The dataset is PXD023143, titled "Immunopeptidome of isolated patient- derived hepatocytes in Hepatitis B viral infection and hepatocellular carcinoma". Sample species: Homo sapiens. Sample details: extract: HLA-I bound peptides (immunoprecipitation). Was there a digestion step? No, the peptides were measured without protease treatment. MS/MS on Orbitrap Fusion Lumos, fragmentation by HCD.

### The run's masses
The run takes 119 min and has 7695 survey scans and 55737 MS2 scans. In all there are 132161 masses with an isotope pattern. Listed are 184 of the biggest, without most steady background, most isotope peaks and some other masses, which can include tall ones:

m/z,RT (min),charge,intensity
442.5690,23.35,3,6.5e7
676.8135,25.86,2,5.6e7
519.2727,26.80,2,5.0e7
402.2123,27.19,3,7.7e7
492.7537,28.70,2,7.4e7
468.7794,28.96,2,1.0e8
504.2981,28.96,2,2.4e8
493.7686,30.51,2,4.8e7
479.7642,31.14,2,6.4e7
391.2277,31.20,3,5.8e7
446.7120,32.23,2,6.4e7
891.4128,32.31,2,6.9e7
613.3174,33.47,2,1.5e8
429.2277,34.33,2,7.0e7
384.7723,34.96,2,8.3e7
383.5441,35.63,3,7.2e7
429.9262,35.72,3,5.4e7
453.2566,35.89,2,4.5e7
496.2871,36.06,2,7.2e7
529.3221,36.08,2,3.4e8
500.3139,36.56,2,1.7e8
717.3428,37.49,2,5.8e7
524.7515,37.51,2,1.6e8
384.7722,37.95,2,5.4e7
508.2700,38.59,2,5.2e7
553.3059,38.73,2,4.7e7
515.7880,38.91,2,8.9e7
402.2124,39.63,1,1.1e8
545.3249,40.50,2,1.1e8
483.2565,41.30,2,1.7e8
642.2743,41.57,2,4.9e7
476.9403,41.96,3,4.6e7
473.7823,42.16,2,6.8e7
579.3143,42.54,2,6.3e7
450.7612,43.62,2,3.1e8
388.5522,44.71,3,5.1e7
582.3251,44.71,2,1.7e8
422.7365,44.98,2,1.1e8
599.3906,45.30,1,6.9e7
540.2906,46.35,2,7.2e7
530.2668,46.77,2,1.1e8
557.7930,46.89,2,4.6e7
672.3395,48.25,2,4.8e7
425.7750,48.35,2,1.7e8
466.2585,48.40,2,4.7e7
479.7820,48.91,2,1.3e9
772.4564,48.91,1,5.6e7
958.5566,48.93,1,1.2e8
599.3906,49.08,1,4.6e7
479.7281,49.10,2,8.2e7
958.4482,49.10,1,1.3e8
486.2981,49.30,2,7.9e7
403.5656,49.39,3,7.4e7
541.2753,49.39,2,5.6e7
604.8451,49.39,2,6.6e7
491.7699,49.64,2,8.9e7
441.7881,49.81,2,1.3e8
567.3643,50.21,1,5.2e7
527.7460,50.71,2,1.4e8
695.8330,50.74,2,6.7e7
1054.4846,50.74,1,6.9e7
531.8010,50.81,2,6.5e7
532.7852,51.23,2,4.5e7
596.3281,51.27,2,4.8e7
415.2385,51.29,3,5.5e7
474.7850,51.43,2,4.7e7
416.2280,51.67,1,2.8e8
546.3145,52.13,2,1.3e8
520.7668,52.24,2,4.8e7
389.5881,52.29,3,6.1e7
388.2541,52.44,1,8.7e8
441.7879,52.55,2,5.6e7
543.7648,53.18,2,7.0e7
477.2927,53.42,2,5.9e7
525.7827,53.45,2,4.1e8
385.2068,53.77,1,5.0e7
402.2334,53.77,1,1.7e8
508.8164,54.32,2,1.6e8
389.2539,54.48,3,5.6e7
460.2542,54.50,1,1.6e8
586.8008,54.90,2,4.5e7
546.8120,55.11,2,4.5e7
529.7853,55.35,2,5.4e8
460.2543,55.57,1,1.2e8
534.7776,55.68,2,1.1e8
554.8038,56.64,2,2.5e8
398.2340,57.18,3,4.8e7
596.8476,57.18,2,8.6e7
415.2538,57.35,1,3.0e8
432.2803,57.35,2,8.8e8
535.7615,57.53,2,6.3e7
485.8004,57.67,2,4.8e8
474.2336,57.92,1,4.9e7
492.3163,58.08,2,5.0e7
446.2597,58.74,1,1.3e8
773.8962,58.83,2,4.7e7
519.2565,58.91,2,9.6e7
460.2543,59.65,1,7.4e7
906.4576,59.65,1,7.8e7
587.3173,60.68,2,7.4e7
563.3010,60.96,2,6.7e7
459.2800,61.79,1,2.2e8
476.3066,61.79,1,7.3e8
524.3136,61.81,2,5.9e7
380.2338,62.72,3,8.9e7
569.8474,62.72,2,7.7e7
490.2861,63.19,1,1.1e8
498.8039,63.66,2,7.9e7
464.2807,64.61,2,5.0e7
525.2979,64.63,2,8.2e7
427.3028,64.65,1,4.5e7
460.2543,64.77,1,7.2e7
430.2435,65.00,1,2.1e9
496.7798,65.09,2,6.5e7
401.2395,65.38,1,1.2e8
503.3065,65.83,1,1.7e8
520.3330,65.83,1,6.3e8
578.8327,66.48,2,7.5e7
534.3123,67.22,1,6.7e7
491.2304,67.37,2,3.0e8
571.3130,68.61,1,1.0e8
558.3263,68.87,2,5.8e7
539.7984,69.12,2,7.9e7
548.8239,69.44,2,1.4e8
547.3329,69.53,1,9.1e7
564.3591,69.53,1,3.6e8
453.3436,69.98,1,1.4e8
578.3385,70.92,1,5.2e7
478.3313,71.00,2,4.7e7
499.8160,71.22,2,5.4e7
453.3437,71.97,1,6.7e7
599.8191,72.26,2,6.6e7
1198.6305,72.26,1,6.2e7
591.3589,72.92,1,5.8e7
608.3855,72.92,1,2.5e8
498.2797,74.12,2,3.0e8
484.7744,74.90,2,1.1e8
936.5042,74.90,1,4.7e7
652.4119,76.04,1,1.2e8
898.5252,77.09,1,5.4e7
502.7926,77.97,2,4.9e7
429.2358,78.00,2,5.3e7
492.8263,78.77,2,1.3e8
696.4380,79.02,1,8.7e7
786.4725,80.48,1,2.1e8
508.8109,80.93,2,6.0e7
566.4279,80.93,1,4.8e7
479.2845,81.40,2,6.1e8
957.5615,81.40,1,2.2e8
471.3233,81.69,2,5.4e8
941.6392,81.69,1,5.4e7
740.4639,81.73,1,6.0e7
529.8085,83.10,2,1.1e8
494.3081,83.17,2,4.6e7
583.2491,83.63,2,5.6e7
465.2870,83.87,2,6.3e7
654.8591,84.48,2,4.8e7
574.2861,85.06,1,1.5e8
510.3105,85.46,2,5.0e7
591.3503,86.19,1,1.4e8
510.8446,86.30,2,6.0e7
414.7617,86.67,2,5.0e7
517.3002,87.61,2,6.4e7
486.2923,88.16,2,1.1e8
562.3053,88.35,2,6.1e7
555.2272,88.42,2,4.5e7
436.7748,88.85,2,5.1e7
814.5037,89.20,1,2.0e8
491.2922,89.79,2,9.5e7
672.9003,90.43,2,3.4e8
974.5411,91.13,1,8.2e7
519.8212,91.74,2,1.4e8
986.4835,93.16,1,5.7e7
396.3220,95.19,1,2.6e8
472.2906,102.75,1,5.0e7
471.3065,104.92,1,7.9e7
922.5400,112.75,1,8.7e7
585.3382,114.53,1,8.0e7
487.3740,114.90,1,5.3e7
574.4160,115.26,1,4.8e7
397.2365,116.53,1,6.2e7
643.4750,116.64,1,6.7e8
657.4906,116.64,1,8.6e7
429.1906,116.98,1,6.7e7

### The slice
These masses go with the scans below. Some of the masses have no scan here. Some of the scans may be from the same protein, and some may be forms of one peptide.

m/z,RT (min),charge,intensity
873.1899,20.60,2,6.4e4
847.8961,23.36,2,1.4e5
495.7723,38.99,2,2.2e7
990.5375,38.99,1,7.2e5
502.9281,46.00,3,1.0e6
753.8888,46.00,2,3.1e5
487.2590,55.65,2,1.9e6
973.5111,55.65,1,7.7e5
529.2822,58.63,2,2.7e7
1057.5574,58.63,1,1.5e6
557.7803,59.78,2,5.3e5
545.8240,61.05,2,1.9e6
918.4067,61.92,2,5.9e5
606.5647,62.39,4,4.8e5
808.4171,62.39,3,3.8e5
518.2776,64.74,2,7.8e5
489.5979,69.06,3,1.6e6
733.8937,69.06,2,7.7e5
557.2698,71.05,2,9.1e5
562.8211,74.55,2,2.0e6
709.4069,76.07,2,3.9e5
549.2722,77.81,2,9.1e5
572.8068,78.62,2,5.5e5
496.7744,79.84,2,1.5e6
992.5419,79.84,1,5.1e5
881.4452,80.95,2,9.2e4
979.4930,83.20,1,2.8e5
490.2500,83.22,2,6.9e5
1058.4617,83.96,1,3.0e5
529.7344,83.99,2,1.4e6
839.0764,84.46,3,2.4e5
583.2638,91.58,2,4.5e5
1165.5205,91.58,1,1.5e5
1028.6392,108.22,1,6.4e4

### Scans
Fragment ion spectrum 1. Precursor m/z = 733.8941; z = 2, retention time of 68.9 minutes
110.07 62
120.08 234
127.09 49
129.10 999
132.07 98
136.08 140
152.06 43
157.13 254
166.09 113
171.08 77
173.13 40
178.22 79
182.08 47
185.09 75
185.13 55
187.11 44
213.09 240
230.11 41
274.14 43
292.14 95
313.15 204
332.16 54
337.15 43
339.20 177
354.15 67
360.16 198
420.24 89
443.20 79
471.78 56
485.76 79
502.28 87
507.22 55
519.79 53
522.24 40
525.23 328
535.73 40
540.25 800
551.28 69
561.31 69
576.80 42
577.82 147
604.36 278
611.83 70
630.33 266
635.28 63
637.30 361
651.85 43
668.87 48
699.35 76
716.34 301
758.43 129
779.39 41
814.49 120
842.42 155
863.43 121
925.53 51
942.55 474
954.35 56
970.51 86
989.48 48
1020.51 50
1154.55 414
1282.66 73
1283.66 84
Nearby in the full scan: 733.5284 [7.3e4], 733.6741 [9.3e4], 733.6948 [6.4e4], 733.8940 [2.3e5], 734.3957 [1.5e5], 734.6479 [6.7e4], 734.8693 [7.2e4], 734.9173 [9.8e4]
Rank 1: AIKPGHPLQPDFF
Match confidence: confident
From: Hydroxysteroid dehydrogenase-like protein 2 (HSDL2, Q6YN16)
Peak assignments:
ion	m/z
imm H	110.07
imm F	120.08
a2	157.13
y1	166.09
b2	185.13
internal-PGH	292.14
y2	313.15
internal-PLQ	339.20
internal-PDF	360.16
internal-KPGH	420.24
b9^2	471.78
internal-PGHPL	502.28
y4-H2O	507.22
y4	525.23
internal-PLQPD	551.28
b11^2	577.82
b6	604.36
internal-PGHPLQ	630.33
y5-H2O	635.28
b8	814.49
y7	863.43
b9-NH3	925.53
b9	942.55
y10	1154.55
y11	1282.66
y11+i	1283.66

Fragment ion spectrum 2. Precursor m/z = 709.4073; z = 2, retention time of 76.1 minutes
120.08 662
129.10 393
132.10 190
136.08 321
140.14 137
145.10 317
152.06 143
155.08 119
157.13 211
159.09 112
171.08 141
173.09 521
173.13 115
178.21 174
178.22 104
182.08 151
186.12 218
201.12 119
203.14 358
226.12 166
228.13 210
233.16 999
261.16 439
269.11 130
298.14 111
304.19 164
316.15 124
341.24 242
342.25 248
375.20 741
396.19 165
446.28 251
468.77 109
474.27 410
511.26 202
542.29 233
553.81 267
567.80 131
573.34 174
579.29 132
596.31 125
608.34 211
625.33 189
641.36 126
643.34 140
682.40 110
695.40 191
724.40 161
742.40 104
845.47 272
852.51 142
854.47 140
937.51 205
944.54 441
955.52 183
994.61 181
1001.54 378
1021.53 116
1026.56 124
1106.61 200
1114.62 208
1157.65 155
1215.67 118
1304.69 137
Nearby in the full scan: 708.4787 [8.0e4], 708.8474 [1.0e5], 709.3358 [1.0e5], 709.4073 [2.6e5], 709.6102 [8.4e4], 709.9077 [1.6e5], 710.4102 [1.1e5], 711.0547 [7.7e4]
Rank 1: FINVVKNEGITAL
Match confidence: confident
From: Mitochondrial ornithine transporter 1 (SLC25A15, Q9Y619)
Peak assignments:
ion	m/z
imm F	120.08
y1	132.10
internal-TA-CO	145.10
internal-TA-H2O	155.08
internal-TA	173.09
y2	203.14
internal-IN	228.13
a2	233.16
b2	261.16
y3	304.19
b3	375.20
a4	446.28
b4	474.27
b5	573.34
b11^2	608.34
y8	845.47
b9	1001.54
b10	1114.62
y11	1157.65
b11	1215.67

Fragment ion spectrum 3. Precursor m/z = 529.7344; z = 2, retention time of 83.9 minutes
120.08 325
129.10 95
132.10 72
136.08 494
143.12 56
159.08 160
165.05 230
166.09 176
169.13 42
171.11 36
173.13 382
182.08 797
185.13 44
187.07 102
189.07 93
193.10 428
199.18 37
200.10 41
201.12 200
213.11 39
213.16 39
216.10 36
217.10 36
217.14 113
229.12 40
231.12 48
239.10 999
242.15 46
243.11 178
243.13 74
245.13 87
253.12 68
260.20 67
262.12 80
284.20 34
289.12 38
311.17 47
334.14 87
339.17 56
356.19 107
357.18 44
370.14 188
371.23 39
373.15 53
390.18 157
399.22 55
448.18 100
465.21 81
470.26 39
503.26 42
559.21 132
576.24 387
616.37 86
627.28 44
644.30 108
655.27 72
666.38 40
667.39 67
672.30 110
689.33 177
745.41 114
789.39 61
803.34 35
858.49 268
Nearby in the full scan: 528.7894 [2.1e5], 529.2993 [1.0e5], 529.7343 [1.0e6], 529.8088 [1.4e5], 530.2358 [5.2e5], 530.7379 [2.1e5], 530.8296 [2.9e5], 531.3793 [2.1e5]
Rank 1: DAFNQIMGY
Match confidence: confident
From: E3 ubiquitin-protein ligase HECW2 (HECW2, Q9P2P5)
Peak assignments:
ion	m/z
imm F	120.08
imm Y	136.08
a2	159.08
y1	182.08
b2	187.07
internal-MG	189.07
internal-IM-CO	217.14
y2	239.10
internal-QI	242.15
internal-NQ	243.11
internal-IM	245.13
internal-FN	262.12
b3	334.14
internal-NQI	356.19
y3	370.14
internal-FNQ	390.18
b4	448.18
internal-FNQI	503.26
b5-NH3	559.21
b5	576.24
b6-NH3	672.30
b6	689.33
b7-NH3	803.34

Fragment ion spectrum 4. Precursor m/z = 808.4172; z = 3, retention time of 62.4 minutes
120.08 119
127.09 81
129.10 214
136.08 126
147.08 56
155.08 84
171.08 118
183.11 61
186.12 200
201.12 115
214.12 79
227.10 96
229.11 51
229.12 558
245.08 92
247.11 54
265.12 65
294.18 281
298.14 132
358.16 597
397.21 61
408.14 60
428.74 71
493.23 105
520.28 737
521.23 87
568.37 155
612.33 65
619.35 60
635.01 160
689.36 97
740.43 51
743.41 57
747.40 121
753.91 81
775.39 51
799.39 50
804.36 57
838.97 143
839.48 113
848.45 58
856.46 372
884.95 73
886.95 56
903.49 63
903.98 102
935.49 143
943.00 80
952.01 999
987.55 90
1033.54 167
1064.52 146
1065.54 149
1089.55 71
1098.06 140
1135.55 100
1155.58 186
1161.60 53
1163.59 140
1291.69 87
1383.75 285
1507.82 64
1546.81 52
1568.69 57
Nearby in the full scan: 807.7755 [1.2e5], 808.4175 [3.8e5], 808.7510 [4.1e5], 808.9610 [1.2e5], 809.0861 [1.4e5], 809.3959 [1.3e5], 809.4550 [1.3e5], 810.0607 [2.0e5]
Rank 1: LDEYPEAVSKKVESTGAVPEFK
Match confidence: confident
From: Hydroxysteroid dehydrogenase-like protein 2 (HSDL2, Q6YN16)
Peak assignments:
ion	m/z
imm F	120.08
y1-H2O	129.10
imm Y	136.08
a2	201.12
internal-PE	227.10
b2	229.12
internal-DE	245.08
y2	294.18
internal-PEA	298.14
b3	358.16
internal-PEAV	397.21
internal-DEY	408.14
a4	493.23
y4	520.28
b4	521.23
internal-PEAVSK	612.33
y5	619.35
y19^3	689.36
y7	747.40
y14^2	753.91
y16^2	838.97
y8	848.45
y17^2	903.49
y17^2+i	903.98
y9	935.49
y18-H2O^2	943.00
y18^2	952.01
y19^2	1033.54
y10	1064.52
b20^2	1065.54
y20-NH3^2	1089.55
y20^2	1098.06
y21^2	1155.58
y11	1163.59
y12	1291.69

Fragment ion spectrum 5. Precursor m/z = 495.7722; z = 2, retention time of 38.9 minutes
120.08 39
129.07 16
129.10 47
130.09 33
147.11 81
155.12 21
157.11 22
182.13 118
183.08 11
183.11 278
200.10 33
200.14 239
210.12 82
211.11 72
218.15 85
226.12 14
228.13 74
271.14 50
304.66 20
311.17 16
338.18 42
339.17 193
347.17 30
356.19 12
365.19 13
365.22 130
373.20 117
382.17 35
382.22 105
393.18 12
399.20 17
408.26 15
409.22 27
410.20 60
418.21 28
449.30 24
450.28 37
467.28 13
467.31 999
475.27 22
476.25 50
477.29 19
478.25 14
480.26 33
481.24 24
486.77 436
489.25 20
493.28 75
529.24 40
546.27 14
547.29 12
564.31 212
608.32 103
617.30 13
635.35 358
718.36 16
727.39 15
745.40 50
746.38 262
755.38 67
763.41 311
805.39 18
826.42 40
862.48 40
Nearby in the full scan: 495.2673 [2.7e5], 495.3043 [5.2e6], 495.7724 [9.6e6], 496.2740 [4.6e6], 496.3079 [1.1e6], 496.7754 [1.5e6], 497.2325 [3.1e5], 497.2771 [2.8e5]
Rank 1: QVQAAQFAK
Match confidence: confident
From: Biogenesis of lysosome-related organelles complex 1 subunit 1 (BLOC1S1, P78537)
Peak assignments:
ion	m/z
imm F	120.08
y1-H2O	129.10
y1-NH3	130.09
y1	147.11
internal-QA	200.10
a2	200.14
b2-H2O	210.12
b2-NH3	211.11
y2	218.15
b2	228.13
internal-QAA	271.14
b3-H2O	338.18
b3-NH3	339.17
internal-AQF	347.17
b3	356.19
y3	365.22
internal-QAAQ	399.20
b4-H2O	409.22
b4-NH3	410.20
internal-AAQF	418.21
y4-H2O	475.27
y4-NH3	476.25
b5-H2O	480.26
b5-NH3	481.24
parent-H2O^2	486.77
y4	493.28
y5-NH3	547.29
y5	564.31
b6-H2O	608.32
y6	635.35
y7-NH3	746.38
b7-H2O	755.38
y7	763.41
b8-H2O	826.42
y8	862.48

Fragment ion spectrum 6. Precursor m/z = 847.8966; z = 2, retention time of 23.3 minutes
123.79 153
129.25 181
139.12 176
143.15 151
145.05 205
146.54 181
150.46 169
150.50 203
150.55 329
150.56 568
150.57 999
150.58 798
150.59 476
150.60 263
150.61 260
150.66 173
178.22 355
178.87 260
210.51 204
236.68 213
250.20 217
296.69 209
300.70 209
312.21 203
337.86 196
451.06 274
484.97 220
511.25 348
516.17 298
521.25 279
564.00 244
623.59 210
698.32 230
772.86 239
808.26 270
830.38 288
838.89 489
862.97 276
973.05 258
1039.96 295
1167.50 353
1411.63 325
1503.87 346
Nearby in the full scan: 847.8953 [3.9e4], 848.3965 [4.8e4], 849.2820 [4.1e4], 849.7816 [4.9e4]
Rank 1: no confident match

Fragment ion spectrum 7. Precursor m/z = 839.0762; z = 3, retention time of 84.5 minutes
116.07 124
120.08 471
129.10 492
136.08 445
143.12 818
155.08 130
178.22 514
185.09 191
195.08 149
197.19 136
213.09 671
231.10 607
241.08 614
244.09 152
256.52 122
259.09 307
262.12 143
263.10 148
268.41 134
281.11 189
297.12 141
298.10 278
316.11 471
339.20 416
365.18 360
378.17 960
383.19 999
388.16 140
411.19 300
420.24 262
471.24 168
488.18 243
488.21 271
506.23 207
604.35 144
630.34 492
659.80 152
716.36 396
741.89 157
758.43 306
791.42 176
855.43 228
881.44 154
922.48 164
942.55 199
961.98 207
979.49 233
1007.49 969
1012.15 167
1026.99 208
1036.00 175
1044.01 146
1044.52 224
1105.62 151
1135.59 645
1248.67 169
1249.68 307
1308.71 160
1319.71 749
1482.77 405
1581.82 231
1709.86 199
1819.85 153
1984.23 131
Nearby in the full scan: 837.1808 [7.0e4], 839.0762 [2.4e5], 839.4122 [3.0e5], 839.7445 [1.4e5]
Rank 1: EEGIENFDVYAIKPGHPLQPDF
Match confidence: confident
From: Hydroxysteroid dehydrogenase-like protein 2 (HSDL2, Q6YN16)
Peak assignments:
ion	m/z
imm F	120.08
imm Y	136.08
internal-PG	155.08
internal-PD-CO	185.09
internal-PD	213.09
a2	231.10
b2-H2O	241.08
internal-EN	244.09
b2	259.09
internal-NF	262.12
y2-H2O	263.10
y2	281.11
b3-H2O	298.10
b3	316.11
internal-PLQ	339.20
y3	378.17
b4-H2O	411.19
internal-KPGH	420.24
y4-H2O	488.21
y4	506.23
internal-PGHPLQ	630.34
y6	716.36
y13^2	741.89
y14^2	791.42
y16^2	922.48
y17^2	979.49
y9	1007.49
y18^2	1044.01
y10	1135.59
y11	1248.67
y12	1319.71
y13	1482.77

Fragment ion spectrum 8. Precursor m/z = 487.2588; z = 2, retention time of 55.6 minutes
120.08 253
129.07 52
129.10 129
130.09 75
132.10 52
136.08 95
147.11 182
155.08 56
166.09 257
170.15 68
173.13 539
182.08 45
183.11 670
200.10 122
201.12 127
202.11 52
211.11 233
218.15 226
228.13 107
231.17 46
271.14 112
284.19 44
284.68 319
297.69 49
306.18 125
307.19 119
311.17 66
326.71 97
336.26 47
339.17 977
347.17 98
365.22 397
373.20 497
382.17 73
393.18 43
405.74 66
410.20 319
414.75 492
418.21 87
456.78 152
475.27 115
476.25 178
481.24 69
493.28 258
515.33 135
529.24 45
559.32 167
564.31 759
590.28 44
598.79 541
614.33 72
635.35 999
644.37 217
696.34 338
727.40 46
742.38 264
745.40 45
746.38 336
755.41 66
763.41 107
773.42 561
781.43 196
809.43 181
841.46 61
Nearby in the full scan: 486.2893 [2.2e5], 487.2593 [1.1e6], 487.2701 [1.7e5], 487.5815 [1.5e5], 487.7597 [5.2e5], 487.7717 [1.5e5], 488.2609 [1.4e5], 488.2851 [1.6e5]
Compared with scan 5, this peptide measures about 17.03 Da lighter. Shared peaks include that scan's y1, y2, y3, y4, y5, y6 and y7. Shifted by that mass: scan 5's b2 to 211.11, b3 to 339.17.
Rank 1: (-17.03)-QVQAAQFAK
Match confidence: confident
From: Biogenesis of lysosome-related organelles complex 1 subunit 1 (BLOC1S1, P78537)
Peak assignments:
ion	m/z
imm F	120.08
y1-H2O	129.10
y1-NH3	130.09
y1	147.11
a2	183.11
internal-QA	200.10
y2-NH3	201.12
b2	211.11
y2	218.15
internal-VQ	228.13
internal-QAA	271.14
a3	311.17
b3	339.17
internal-AQF	347.17
y3	365.22
b4-NH3	393.18
b4	410.20
internal-AAQF	418.21
y4-H2O	475.27
y4-NH3	476.25
b5	481.24
y4	493.28
y5	564.31
y6	635.35
y7-NH3	746.38
y7	763.41

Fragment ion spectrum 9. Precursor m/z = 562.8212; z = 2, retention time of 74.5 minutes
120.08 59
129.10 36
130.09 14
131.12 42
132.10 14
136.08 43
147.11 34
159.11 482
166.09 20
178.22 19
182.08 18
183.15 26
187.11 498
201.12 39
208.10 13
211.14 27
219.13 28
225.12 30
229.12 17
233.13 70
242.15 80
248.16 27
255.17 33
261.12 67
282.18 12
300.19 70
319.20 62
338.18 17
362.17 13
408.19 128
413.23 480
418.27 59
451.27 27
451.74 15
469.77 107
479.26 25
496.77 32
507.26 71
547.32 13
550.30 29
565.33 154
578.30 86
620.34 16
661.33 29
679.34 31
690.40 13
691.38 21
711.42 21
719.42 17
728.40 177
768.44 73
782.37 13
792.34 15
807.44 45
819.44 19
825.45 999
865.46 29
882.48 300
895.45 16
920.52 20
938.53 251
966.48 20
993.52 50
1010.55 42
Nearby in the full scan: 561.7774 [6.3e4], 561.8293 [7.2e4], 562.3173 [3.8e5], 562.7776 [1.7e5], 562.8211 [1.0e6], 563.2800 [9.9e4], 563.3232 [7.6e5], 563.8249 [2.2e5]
Rank 1: SVLPYFVATK
Match confidence: confident
From: Very-long-chain 3-oxoacyl-CoA reductase (HSD17B12, Q53GQ0)
Peak assignments:
ion	m/z
imm F	120.08
y1-H2O	129.10
y1-NH3	130.09
imm Y	136.08
y1	147.11
a2	159.11
internal-LP-CO	183.15
b2	187.11
internal-LP	211.14
internal-PY-CO	233.13
y2	248.16
internal-PY	261.12
b3-H2O	282.18
b3	300.19
y3	319.20
internal-PYF	408.19
y7^2	413.23
y4	418.27
y8^2	469.77
internal-PYFV	507.26
y5-H2O	547.32
y5	565.33
internal-PYFVA	578.30
internal-PYFVAT	679.34
y6	728.40
y7-H2O	807.44
y7	825.45
y8-H2O	920.52
y8	938.53

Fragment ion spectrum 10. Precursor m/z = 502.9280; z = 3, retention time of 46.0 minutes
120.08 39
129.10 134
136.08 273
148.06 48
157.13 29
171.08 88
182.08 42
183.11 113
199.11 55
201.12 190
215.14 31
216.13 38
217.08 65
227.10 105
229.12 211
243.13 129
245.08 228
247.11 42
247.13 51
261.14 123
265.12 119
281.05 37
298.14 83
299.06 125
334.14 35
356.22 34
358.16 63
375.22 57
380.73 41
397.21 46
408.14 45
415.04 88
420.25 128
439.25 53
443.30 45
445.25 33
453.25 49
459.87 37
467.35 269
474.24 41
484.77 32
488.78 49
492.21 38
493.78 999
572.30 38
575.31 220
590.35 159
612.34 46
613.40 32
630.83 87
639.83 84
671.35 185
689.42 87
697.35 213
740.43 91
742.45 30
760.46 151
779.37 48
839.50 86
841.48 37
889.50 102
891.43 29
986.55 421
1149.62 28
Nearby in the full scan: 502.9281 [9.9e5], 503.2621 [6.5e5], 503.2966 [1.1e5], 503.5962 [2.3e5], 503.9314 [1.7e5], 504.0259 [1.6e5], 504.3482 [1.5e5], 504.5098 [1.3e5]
Relative to scan 4, this peptide measures about 916.47 Da lighter. The peaks in common include scan 4's b2 and b3. Moved by the same mass, divided by the ion's charge: scan 4's y11 to 247.13 (y2 here), y12 to 375.22 (y3 here), y16^2 to 380.73 (y7^2 here), y17^2 to 445.25 (y8^2 here), y18^2 to 493.78 (y9^2 here).
Rank 1: LDEYPEAVSKKVE
Match confidence: confident
From: Hydroxysteroid dehydrogenase-like protein 2 (HSDL2, Q6YN16)
Peak assignments:
ion	m/z
imm Y	136.08
y1	148.06
internal-PE-CO	199.11
a2	201.12
internal-SK	216.13
internal-DE-CO	217.08
internal-PE	227.10
b2	229.12
internal-DE	245.08
y2	247.13
internal-PEA	298.14
b3	358.16
y3	375.22
y7^2	380.73
internal-PEAV	397.21
internal-DEY	408.14
internal-VSKK	443.30
y8^2	445.25
y9-H2O^2	484.77
y9^2	493.78
y10^2	575.31
y5	590.35
internal-PEAVSK	612.34
b11^2	630.83
y11^2	639.83
y6	689.42
y12^2	697.35
y7-H2O	742.45
y7	760.46
y8	889.50
y9	986.55
y10	1149.62

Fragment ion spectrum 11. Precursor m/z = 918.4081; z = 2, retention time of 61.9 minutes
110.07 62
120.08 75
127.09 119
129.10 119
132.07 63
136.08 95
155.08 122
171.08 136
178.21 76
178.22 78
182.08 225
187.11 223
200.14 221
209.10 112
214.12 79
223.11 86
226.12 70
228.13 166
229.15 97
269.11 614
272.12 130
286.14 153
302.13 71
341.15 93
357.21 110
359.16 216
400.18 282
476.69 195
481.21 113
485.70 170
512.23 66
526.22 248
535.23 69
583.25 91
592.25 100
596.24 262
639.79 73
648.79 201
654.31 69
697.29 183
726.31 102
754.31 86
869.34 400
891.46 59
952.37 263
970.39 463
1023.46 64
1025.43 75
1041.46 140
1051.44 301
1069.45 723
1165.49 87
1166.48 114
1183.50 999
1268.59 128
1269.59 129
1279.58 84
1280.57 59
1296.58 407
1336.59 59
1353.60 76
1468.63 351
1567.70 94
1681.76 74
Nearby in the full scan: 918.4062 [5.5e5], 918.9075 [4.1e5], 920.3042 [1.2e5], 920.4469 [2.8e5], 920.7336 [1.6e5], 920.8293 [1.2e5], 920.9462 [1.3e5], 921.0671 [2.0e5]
Rank 1: HAGSGADTGDTVNIGDVSY
Match confidence: confident
From: von Willebrand factor A domain-containing protein 8 (VWA8, A3KMH1)
Peak assignments:
ion	m/z
imm H	110.07
imm Y	136.08
y1	182.08
internal-VS	187.11
internal-NI-CO	200.14
b2	209.10
internal-VN	214.12
internal-NI	228.13
y2	269.11
internal-GDV	272.12
internal-IGD	286.14
internal-DVS	302.13
internal-GDVS	359.16
internal-NIGD	400.18
b11-H2O^2	476.69
b6	481.21
b11^2	485.70
b12-H2O^2	526.22
b12^2	535.23
b13-H2O^2	583.25
b13^2	592.25
b7	596.24
b14-H2O^2	639.79
b14^2	648.79
b8	697.29
b16-NH3^2	726.31
b9	754.31
b10	869.34
b11-H2O	952.37
b11	970.39
a12	1041.46
b12-H2O	1051.44
b12	1069.45
b13-H2O	1165.49
b13-H2O+i	1166.48
b13	1183.50
a14	1268.59
a14+i	1269.59
b14	1296.58
b15	1353.60
b16	1468.63
b17	1567.70

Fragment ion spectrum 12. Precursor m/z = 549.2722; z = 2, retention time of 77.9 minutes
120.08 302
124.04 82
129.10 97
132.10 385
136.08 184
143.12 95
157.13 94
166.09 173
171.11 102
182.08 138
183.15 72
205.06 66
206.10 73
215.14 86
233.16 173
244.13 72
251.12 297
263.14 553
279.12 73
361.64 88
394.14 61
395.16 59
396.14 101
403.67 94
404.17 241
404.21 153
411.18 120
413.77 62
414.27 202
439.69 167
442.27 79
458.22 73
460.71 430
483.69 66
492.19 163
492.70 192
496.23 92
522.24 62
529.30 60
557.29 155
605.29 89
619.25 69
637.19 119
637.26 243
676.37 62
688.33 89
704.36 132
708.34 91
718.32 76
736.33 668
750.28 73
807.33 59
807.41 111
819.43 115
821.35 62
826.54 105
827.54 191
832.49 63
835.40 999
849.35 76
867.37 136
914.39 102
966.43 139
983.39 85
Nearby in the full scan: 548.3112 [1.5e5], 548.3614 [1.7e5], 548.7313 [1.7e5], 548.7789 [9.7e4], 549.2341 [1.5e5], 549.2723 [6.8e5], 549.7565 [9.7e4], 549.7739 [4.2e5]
Rank 1: MFDKDVVML
Match confidence: confident
From: E3 ubiquitin-protein ligase UBR2 (UBR2, Q8IWV8)
Peak assignments:
ion	m/z
imm F	120.08
y1	132.10
internal-DK	244.13
a2	251.12
y2	263.14
b2	279.12
b3	394.14
internal-KDVV	442.27
internal-DKDV	458.22
b4	522.24
b5-H2O	619.25
b5	637.26
a6	708.34
b6-H2O	718.32
b6	736.33
a7	807.41
y7	819.43
b7	835.40

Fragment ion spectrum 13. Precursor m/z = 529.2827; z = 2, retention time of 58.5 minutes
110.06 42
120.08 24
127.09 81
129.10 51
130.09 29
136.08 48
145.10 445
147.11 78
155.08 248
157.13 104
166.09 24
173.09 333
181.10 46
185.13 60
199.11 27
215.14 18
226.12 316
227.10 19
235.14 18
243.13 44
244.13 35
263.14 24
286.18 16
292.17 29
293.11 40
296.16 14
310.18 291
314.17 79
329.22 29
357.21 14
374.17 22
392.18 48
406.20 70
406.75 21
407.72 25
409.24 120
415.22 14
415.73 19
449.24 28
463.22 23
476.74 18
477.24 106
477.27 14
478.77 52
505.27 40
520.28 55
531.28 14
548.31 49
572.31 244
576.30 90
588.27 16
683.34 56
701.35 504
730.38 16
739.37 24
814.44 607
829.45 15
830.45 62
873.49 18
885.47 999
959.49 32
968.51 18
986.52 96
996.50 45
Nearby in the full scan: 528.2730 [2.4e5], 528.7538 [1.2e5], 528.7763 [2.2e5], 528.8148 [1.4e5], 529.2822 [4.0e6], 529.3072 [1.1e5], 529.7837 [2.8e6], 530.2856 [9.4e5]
Rank 1: ATALEYVYK
Match confidence: confident
From: Biogenesis of lysosome-related organelles complex 1 subunit 1 (BLOC1S1, P78537)
Peak assignments:
ion	m/z
y1-H2O	129.10
y1-NH3	130.09
imm Y	136.08
a2	145.10
y1	147.11
b2-H2O	155.08
internal-AL-CO	157.13
b2	173.09
internal-AL	185.13
internal-LE-CO	215.14
b3-H2O	226.12
internal-YV-CO	235.14
internal-LE	243.13
b3	244.13
internal-YV	263.14
internal-TAL	286.18
y2-H2O	292.17
internal-EY	293.11
internal-ALE-H2O	296.16
y2	310.18
internal-ALE	314.17
a4	329.22
b4	357.21
internal-EYV-H2O	374.17
internal-EYV	392.18
internal-LEY	406.20
y6^2	407.72
y3	409.24
internal-TALE	415.22
internal-ALEY	477.24
internal-LEYV	505.27
parent-H2O^2	520.28
y4	572.31
y5-H2O	683.34
y5	701.35
b7-H2O	730.38
y6	814.44
y7	885.47
y8-H2O	968.51
y8	986.52

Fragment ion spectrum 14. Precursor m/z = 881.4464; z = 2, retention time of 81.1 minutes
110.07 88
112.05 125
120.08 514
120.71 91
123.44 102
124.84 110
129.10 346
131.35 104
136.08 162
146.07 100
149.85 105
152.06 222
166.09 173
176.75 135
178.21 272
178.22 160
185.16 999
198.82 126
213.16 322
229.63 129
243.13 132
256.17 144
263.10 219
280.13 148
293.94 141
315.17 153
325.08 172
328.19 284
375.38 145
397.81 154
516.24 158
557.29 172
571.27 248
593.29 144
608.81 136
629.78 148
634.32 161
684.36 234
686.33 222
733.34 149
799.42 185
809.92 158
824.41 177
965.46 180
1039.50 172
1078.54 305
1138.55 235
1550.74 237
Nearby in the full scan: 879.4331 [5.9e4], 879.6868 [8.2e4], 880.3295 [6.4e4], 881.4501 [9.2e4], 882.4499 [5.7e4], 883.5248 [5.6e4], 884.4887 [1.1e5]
Rank 1: VIDENILKEEGIENF
Match confidence: confident
From: Hydroxysteroid dehydrogenase-like protein 2 (HSDL2, Q6YN16)
Peak assignments:
ion	m/z
imm F	120.08
y1	166.09
a2	185.16
b2	213.16
y2-NH3	263.10
y2	280.13
b3	328.19
b5	571.27
b6	684.36
y8	965.46
y9	1078.54

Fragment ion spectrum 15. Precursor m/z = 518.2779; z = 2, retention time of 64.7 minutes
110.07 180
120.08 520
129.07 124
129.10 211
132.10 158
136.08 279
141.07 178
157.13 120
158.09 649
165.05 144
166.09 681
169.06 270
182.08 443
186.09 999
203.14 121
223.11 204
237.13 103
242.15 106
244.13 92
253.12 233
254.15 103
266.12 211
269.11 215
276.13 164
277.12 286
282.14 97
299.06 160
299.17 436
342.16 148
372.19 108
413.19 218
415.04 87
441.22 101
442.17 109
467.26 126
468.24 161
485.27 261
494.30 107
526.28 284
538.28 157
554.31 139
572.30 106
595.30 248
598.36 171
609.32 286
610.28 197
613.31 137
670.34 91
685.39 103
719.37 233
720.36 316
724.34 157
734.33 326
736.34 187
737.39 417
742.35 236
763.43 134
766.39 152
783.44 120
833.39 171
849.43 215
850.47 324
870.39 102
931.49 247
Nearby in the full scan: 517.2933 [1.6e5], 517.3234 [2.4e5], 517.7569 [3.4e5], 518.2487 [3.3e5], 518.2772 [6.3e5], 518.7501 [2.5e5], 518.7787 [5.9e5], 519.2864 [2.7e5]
Rank 1: NAIQDKLSF
Match confidence: confident
From: Nuclear body protein SP140-like protein (SP140L, Q9H930)
Peak assignments:
ion	m/z
imm F	120.08
a2	158.09
y1	166.09
b2-NH3	169.06
b2	186.09
internal-IQ	242.15
internal-DK	244.13
y2	253.12
b3-NH3	282.14
b3	299.17
internal-QDK	372.19
internal-IQDK	485.27
y4	494.30
y5	609.32
y6-H2O	719.37
y6-NH3	720.36
y6	737.39
b7	783.44
y7	850.47

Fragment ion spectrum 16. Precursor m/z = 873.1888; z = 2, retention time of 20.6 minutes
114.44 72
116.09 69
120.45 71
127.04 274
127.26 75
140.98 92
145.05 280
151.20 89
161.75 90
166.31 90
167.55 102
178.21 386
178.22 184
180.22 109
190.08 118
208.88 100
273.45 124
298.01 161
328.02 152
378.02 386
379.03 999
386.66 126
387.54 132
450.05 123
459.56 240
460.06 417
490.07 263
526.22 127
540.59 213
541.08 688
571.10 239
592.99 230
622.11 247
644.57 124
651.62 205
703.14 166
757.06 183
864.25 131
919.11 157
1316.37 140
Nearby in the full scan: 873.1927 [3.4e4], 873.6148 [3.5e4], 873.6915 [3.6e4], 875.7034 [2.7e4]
Rank 1: no peptide assigned

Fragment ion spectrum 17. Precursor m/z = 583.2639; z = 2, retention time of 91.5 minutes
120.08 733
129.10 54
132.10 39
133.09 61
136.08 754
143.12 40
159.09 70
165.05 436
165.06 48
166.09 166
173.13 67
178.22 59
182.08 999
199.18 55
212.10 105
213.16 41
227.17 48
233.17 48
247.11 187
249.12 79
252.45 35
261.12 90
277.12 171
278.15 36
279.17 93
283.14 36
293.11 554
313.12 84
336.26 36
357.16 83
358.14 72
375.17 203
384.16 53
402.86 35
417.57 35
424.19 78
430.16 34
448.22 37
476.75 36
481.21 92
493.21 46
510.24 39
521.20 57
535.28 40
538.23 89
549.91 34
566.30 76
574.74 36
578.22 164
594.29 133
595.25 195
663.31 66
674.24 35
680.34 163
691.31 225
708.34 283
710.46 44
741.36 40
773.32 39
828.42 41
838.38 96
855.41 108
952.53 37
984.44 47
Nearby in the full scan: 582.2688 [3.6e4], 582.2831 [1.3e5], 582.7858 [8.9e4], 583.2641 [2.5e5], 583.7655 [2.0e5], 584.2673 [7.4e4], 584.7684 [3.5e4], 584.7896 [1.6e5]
Rank 1: NPYYGLFEY
Match confidence: confident
From: E3 ubiquitin-protein ligase HECW2 (HECW2, Q9P2P5) (or a close relative)
Peak assignments:
ion	m/z
imm F	120.08
imm Y	136.08
y1	182.08
b2	212.10
internal-FE-CO	249.12
internal-PY	261.12
internal-FE	277.12
y2-H2O	293.11
b3-H2O	357.16
b3-NH3	358.14
b3	375.17
internal-YYG	384.16
internal-PYY	424.19
internal-PYYG	481.21
a4	510.24
b4-NH3	521.20
b4	538.23
b5-NH3	578.22
internal-PYYGL	594.29
b5	595.25
a6	680.34
b6-NH3	691.31
b6	708.34
internal-PYYGLF	741.36
b7-NH3	838.38
b7	855.41
b8	984.44

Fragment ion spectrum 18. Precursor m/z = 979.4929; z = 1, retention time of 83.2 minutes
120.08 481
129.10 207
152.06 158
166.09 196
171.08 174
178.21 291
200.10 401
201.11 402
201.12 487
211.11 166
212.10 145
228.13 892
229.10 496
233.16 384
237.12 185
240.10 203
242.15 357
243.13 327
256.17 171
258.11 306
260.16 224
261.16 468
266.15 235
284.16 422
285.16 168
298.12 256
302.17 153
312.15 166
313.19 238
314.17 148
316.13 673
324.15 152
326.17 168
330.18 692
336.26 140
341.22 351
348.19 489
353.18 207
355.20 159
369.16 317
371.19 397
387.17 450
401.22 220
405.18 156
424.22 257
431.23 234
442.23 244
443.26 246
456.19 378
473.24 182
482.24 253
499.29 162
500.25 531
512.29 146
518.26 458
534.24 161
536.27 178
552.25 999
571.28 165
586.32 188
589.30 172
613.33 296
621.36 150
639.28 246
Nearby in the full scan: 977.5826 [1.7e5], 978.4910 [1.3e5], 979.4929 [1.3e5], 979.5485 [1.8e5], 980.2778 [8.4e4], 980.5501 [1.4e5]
Rank 1: VQISPMSAF
Match confidence: confident
From: E3 ubiquitin-protein ligase HECW2 (HECW2, Q9P2P5) (or a close relative)
Peak assignments:
ion	m/z
imm F	120.08
y1	166.09
b2	228.13
y2	237.12
y3	324.15
b3	341.22
y5-H2O	534.24
y5	552.25
y6	639.28

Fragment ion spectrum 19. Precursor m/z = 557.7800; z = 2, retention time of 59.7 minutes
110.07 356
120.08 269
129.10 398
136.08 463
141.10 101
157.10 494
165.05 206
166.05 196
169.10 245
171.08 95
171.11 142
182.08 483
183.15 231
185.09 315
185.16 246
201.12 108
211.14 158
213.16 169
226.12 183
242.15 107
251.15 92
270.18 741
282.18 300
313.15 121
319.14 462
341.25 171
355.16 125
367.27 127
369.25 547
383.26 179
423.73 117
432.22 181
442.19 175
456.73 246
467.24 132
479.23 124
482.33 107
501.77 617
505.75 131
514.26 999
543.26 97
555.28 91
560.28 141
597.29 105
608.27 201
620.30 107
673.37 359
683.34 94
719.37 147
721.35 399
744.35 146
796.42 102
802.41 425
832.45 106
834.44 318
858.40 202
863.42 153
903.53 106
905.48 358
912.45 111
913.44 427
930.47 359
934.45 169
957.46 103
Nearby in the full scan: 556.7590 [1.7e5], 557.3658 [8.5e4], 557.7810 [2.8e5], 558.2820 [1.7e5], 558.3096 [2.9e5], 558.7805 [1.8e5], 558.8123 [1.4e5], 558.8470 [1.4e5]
Rank 1: SPQELQLHY
Match confidence: confident
From: Multiple coagulation factor deficiency protein 2 (MCFD2, Q8NI22)
Peak assignments:
ion	m/z
imm H	110.07
imm Y	136.08
a2	157.10
y1	182.08
b2	185.09
internal-PQ	226.12
internal-LQ	242.15
internal-LH	251.15
b3	313.15
y2	319.14
internal-PQE	355.16
y3	432.22
b4	442.19
y7-H2O^2	456.73
b8^2	467.24
y8-NH3^2	505.75
y8^2	514.26
y4-NH3	543.26
b5	555.28
y4	560.28
y5	673.37
b6	683.34
b7	796.42
y6	802.41
y7-H2O	912.45
y7-NH3	913.44
y7	930.47

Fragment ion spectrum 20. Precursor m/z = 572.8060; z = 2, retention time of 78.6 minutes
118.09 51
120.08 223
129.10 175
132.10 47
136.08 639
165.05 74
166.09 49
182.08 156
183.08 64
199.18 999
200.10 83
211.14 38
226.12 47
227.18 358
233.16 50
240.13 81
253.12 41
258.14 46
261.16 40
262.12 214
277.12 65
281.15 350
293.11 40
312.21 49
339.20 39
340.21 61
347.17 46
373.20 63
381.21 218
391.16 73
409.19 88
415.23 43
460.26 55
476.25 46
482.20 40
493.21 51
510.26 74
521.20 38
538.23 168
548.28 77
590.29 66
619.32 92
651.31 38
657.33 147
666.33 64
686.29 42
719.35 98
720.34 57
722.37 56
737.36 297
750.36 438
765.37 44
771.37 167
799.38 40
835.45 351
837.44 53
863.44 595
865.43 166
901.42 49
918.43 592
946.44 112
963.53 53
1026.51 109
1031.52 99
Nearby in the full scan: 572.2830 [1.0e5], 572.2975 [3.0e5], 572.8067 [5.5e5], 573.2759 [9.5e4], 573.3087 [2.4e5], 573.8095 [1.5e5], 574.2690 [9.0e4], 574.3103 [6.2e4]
Rank 1: IIFNFEKAY
Match confidence: confident
From: AP-1 complex subunit sigma-1A (AP1S1, P61966) (or a close relative)
Peak assignments:
ion	m/z
imm F	120.08
imm Y	136.08
y1	182.08
a2	199.18
b2	227.18
internal-IF-CO	233.16
internal-EK-H2O	240.13
y2	253.12
internal-EK	258.14
internal-IF	261.16
internal-FN	262.12
internal-FE	277.12
y3	381.21
internal-NFE	391.16
internal-FNF	409.19
internal-FEKA	476.25
internal-FNFE	538.23
y5	657.33
y6	771.37
y7-NH3	901.42
y7	918.43
b8	963.53
y8	1031.52

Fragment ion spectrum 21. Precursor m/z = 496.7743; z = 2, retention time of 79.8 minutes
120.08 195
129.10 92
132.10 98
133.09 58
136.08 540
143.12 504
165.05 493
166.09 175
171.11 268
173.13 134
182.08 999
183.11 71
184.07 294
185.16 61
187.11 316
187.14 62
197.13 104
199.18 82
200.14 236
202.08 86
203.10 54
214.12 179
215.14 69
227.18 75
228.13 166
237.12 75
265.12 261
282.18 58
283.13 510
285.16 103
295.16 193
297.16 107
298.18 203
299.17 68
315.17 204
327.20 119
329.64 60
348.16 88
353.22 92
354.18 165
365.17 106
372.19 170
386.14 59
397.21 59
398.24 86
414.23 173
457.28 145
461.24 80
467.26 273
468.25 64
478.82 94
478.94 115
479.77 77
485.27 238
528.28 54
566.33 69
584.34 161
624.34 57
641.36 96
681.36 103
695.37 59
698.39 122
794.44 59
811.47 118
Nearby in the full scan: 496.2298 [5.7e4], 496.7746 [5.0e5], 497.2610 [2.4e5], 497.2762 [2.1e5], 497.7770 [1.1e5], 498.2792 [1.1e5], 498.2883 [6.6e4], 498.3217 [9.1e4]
Rank 1: AVNSLVNLY
Match confidence: confident
From: Ferritin light chain (FTL, P02792)
Peak assignments:
ion	m/z
imm Y	136.08
a2	143.12
b2	171.11
y1	182.08
internal-NS-H2O	184.07
internal-NL-CO	200.14
internal-NS	202.08
internal-VN	214.12
internal-NL	228.13
b3	285.16
y2	295.16
internal-NSL-H2O	297.16
internal-NSL	315.17
internal-LVN	327.20
b4-H2O	354.18
b4	372.19
internal-VNSL	414.23
a5	457.28
b5-H2O	467.26
b5-NH3	468.25
b5	485.27
b6-H2O	566.33
b6	584.34
b7-NH3	681.36
b7	698.39
b8-NH3	794.44
b8	811.47

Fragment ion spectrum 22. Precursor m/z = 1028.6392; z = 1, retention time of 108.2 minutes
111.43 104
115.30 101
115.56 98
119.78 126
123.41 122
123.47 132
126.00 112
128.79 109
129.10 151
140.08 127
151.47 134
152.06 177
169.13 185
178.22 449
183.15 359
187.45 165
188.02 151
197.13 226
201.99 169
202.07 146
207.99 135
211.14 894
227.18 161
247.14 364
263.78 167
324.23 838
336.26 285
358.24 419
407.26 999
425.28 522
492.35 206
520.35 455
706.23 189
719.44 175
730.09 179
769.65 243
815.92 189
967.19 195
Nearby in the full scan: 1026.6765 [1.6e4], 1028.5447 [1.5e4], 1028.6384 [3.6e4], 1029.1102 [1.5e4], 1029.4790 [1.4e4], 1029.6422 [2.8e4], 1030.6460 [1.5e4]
Rank 1: LPVPLLTIY
Match confidence: confident
From: Very-long-chain 3-oxoacyl-CoA reductase (HSD17B12, Q53GQ0)
Peak assignments:
ion	m/z
a2	183.15
b2	211.14
internal-PLL	324.23
b4	407.26
internal-PLLT	425.28
a5	492.35
b5	520.35
y6	719.44

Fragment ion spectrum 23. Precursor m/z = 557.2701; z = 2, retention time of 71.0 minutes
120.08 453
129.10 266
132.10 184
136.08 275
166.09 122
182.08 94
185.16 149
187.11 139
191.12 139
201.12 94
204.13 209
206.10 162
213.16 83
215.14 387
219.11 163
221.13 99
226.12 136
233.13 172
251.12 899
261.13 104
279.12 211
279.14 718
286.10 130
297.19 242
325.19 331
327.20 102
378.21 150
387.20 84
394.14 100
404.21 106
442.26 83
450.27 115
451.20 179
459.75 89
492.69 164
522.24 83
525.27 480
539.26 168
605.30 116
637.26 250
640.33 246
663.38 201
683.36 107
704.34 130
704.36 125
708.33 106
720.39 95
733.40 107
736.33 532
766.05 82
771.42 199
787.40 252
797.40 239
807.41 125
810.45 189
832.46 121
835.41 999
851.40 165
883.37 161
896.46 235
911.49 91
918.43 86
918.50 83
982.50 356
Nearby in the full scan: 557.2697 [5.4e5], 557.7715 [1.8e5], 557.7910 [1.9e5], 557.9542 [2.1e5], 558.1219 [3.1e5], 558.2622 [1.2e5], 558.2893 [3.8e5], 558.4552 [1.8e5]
Compared with scan 12, the neutral mass is about 16.00 Da heavier. Shared peaks include scan 12's b2, b3, b4, b5, b6, b7 and y1. Shifted by that mass: that scan's y2 to 279.14.
Rank 1: MFDKDVVM(+15.99)L
Match confidence: confident
From: E3 ubiquitin-protein ligase UBR2 (UBR2, Q8IWV8)
Peak assignments:
ion	m/z
imm F	120.08
y1	132.10
y2-CH4SO	215.14
a2	251.12
y2-H2O	261.13
b2	279.12
y2	279.14
y3	378.21
b3	394.14
internal-KDVV	442.26
b4	522.24
parent-CH4SO^2	525.27
b5	637.26
a6	708.33
y6	720.39
b6	736.33
y7-CH4SO	771.42
a7	807.41
b7	835.41

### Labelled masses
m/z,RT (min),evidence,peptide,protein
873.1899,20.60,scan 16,no label,-
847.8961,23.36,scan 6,no label,-
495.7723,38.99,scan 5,QVQAAQFAK,BLOC1S1
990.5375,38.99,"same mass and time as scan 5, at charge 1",QVQAAQFAK,BLOC1S1
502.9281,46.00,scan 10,LDEYPEAVSKKVE,HSDL2
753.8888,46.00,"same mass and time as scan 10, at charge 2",LDEYPEAVSKKVE,HSDL2
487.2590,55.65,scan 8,(-17.03)-QVQAAQFAK,BLOC1S1
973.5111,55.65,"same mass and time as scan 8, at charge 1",(-17.03)-QVQAAQFAK,BLOC1S1
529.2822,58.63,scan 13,ATALEYVYK,BLOC1S1
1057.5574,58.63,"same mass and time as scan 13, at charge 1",ATALEYVYK,BLOC1S1
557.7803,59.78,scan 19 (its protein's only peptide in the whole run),SPQELQLHY,MCFD2 (rests on one peptide)
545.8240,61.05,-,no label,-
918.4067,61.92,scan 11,HAGSGADTGDTVNIGDVSY,VWA8
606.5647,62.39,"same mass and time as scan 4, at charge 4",LDEYPEAVSKKVESTGAVPEFK,HSDL2
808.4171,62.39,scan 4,LDEYPEAVSKKVESTGAVPEFK,HSDL2
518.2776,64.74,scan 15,NAIQDKLSF,SP140L
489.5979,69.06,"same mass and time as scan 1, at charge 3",AIKPGHPLQPDFF,HSDL2
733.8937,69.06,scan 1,AIKPGHPLQPDFF,HSDL2
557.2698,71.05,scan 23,MFDKDVVM(+15.99)L,UBR2
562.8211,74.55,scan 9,SVLPYFVATK,HSD17B12
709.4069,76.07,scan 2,FINVVKNEGITAL,SLC25A15
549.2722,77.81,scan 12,MFDKDVVML,UBR2
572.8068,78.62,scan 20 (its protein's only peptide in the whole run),IIFNFEKAY,AP1S1 (or a close relative) (rests on one peptide)
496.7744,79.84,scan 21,AVNSLVNLY,FTL
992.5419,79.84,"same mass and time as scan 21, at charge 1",AVNSLVNLY,FTL
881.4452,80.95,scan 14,VIDENILKEEGIENF,HSDL2
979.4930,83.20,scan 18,VQISPMSAF,HECW2 (or a close relative)
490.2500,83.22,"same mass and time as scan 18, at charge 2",VQISPMSAF,HECW2 (or a close relative)
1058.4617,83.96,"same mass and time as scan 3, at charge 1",DAFNQIMGY,HECW2
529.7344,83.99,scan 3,DAFNQIMGY,HECW2
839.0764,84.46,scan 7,EEGIENFDVYAIKPGHPLQPDF,HSDL2
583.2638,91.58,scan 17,NPYYGLFEY,HECW2 (or a close relative)
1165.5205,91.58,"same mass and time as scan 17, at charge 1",NPYYGLFEY,HECW2 (or a close relative)
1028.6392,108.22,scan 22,LPVPLLTIY,HSD17B12

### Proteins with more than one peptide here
- Scans 1, 4, 7, 10 and 14: 5 peptides of Hydroxysteroid dehydrogenase-like protein 2 (HSDL2, Q6YN16). These scans cover residues 243-295 of its 418 residues.
- Scans 3, 17 and 18: 3 peptides of E3 ubiquitin-protein ligase HECW2 (HECW2, Q9P2P5). These scans cover residues 1228-1236, 1275-1283 and 1291-1299 of its 1572 residues. 2 of the peptides could also come from a close relative.
- Scans 5, 8 and 13: 2 peptides of Biogenesis of lysosome-related organelles complex 1 subunit 1 (BLOC1S1, P78537). These scans cover residues 92-100 and 137-145 of its 153 residues.
- Scans 9 and 22: 2 peptides of Very-long-chain 3-oxoacyl-CoA reductase (HSD17B12, Q53GQ0). These scans cover residues 194-202 and 229-238 of its 312 residues.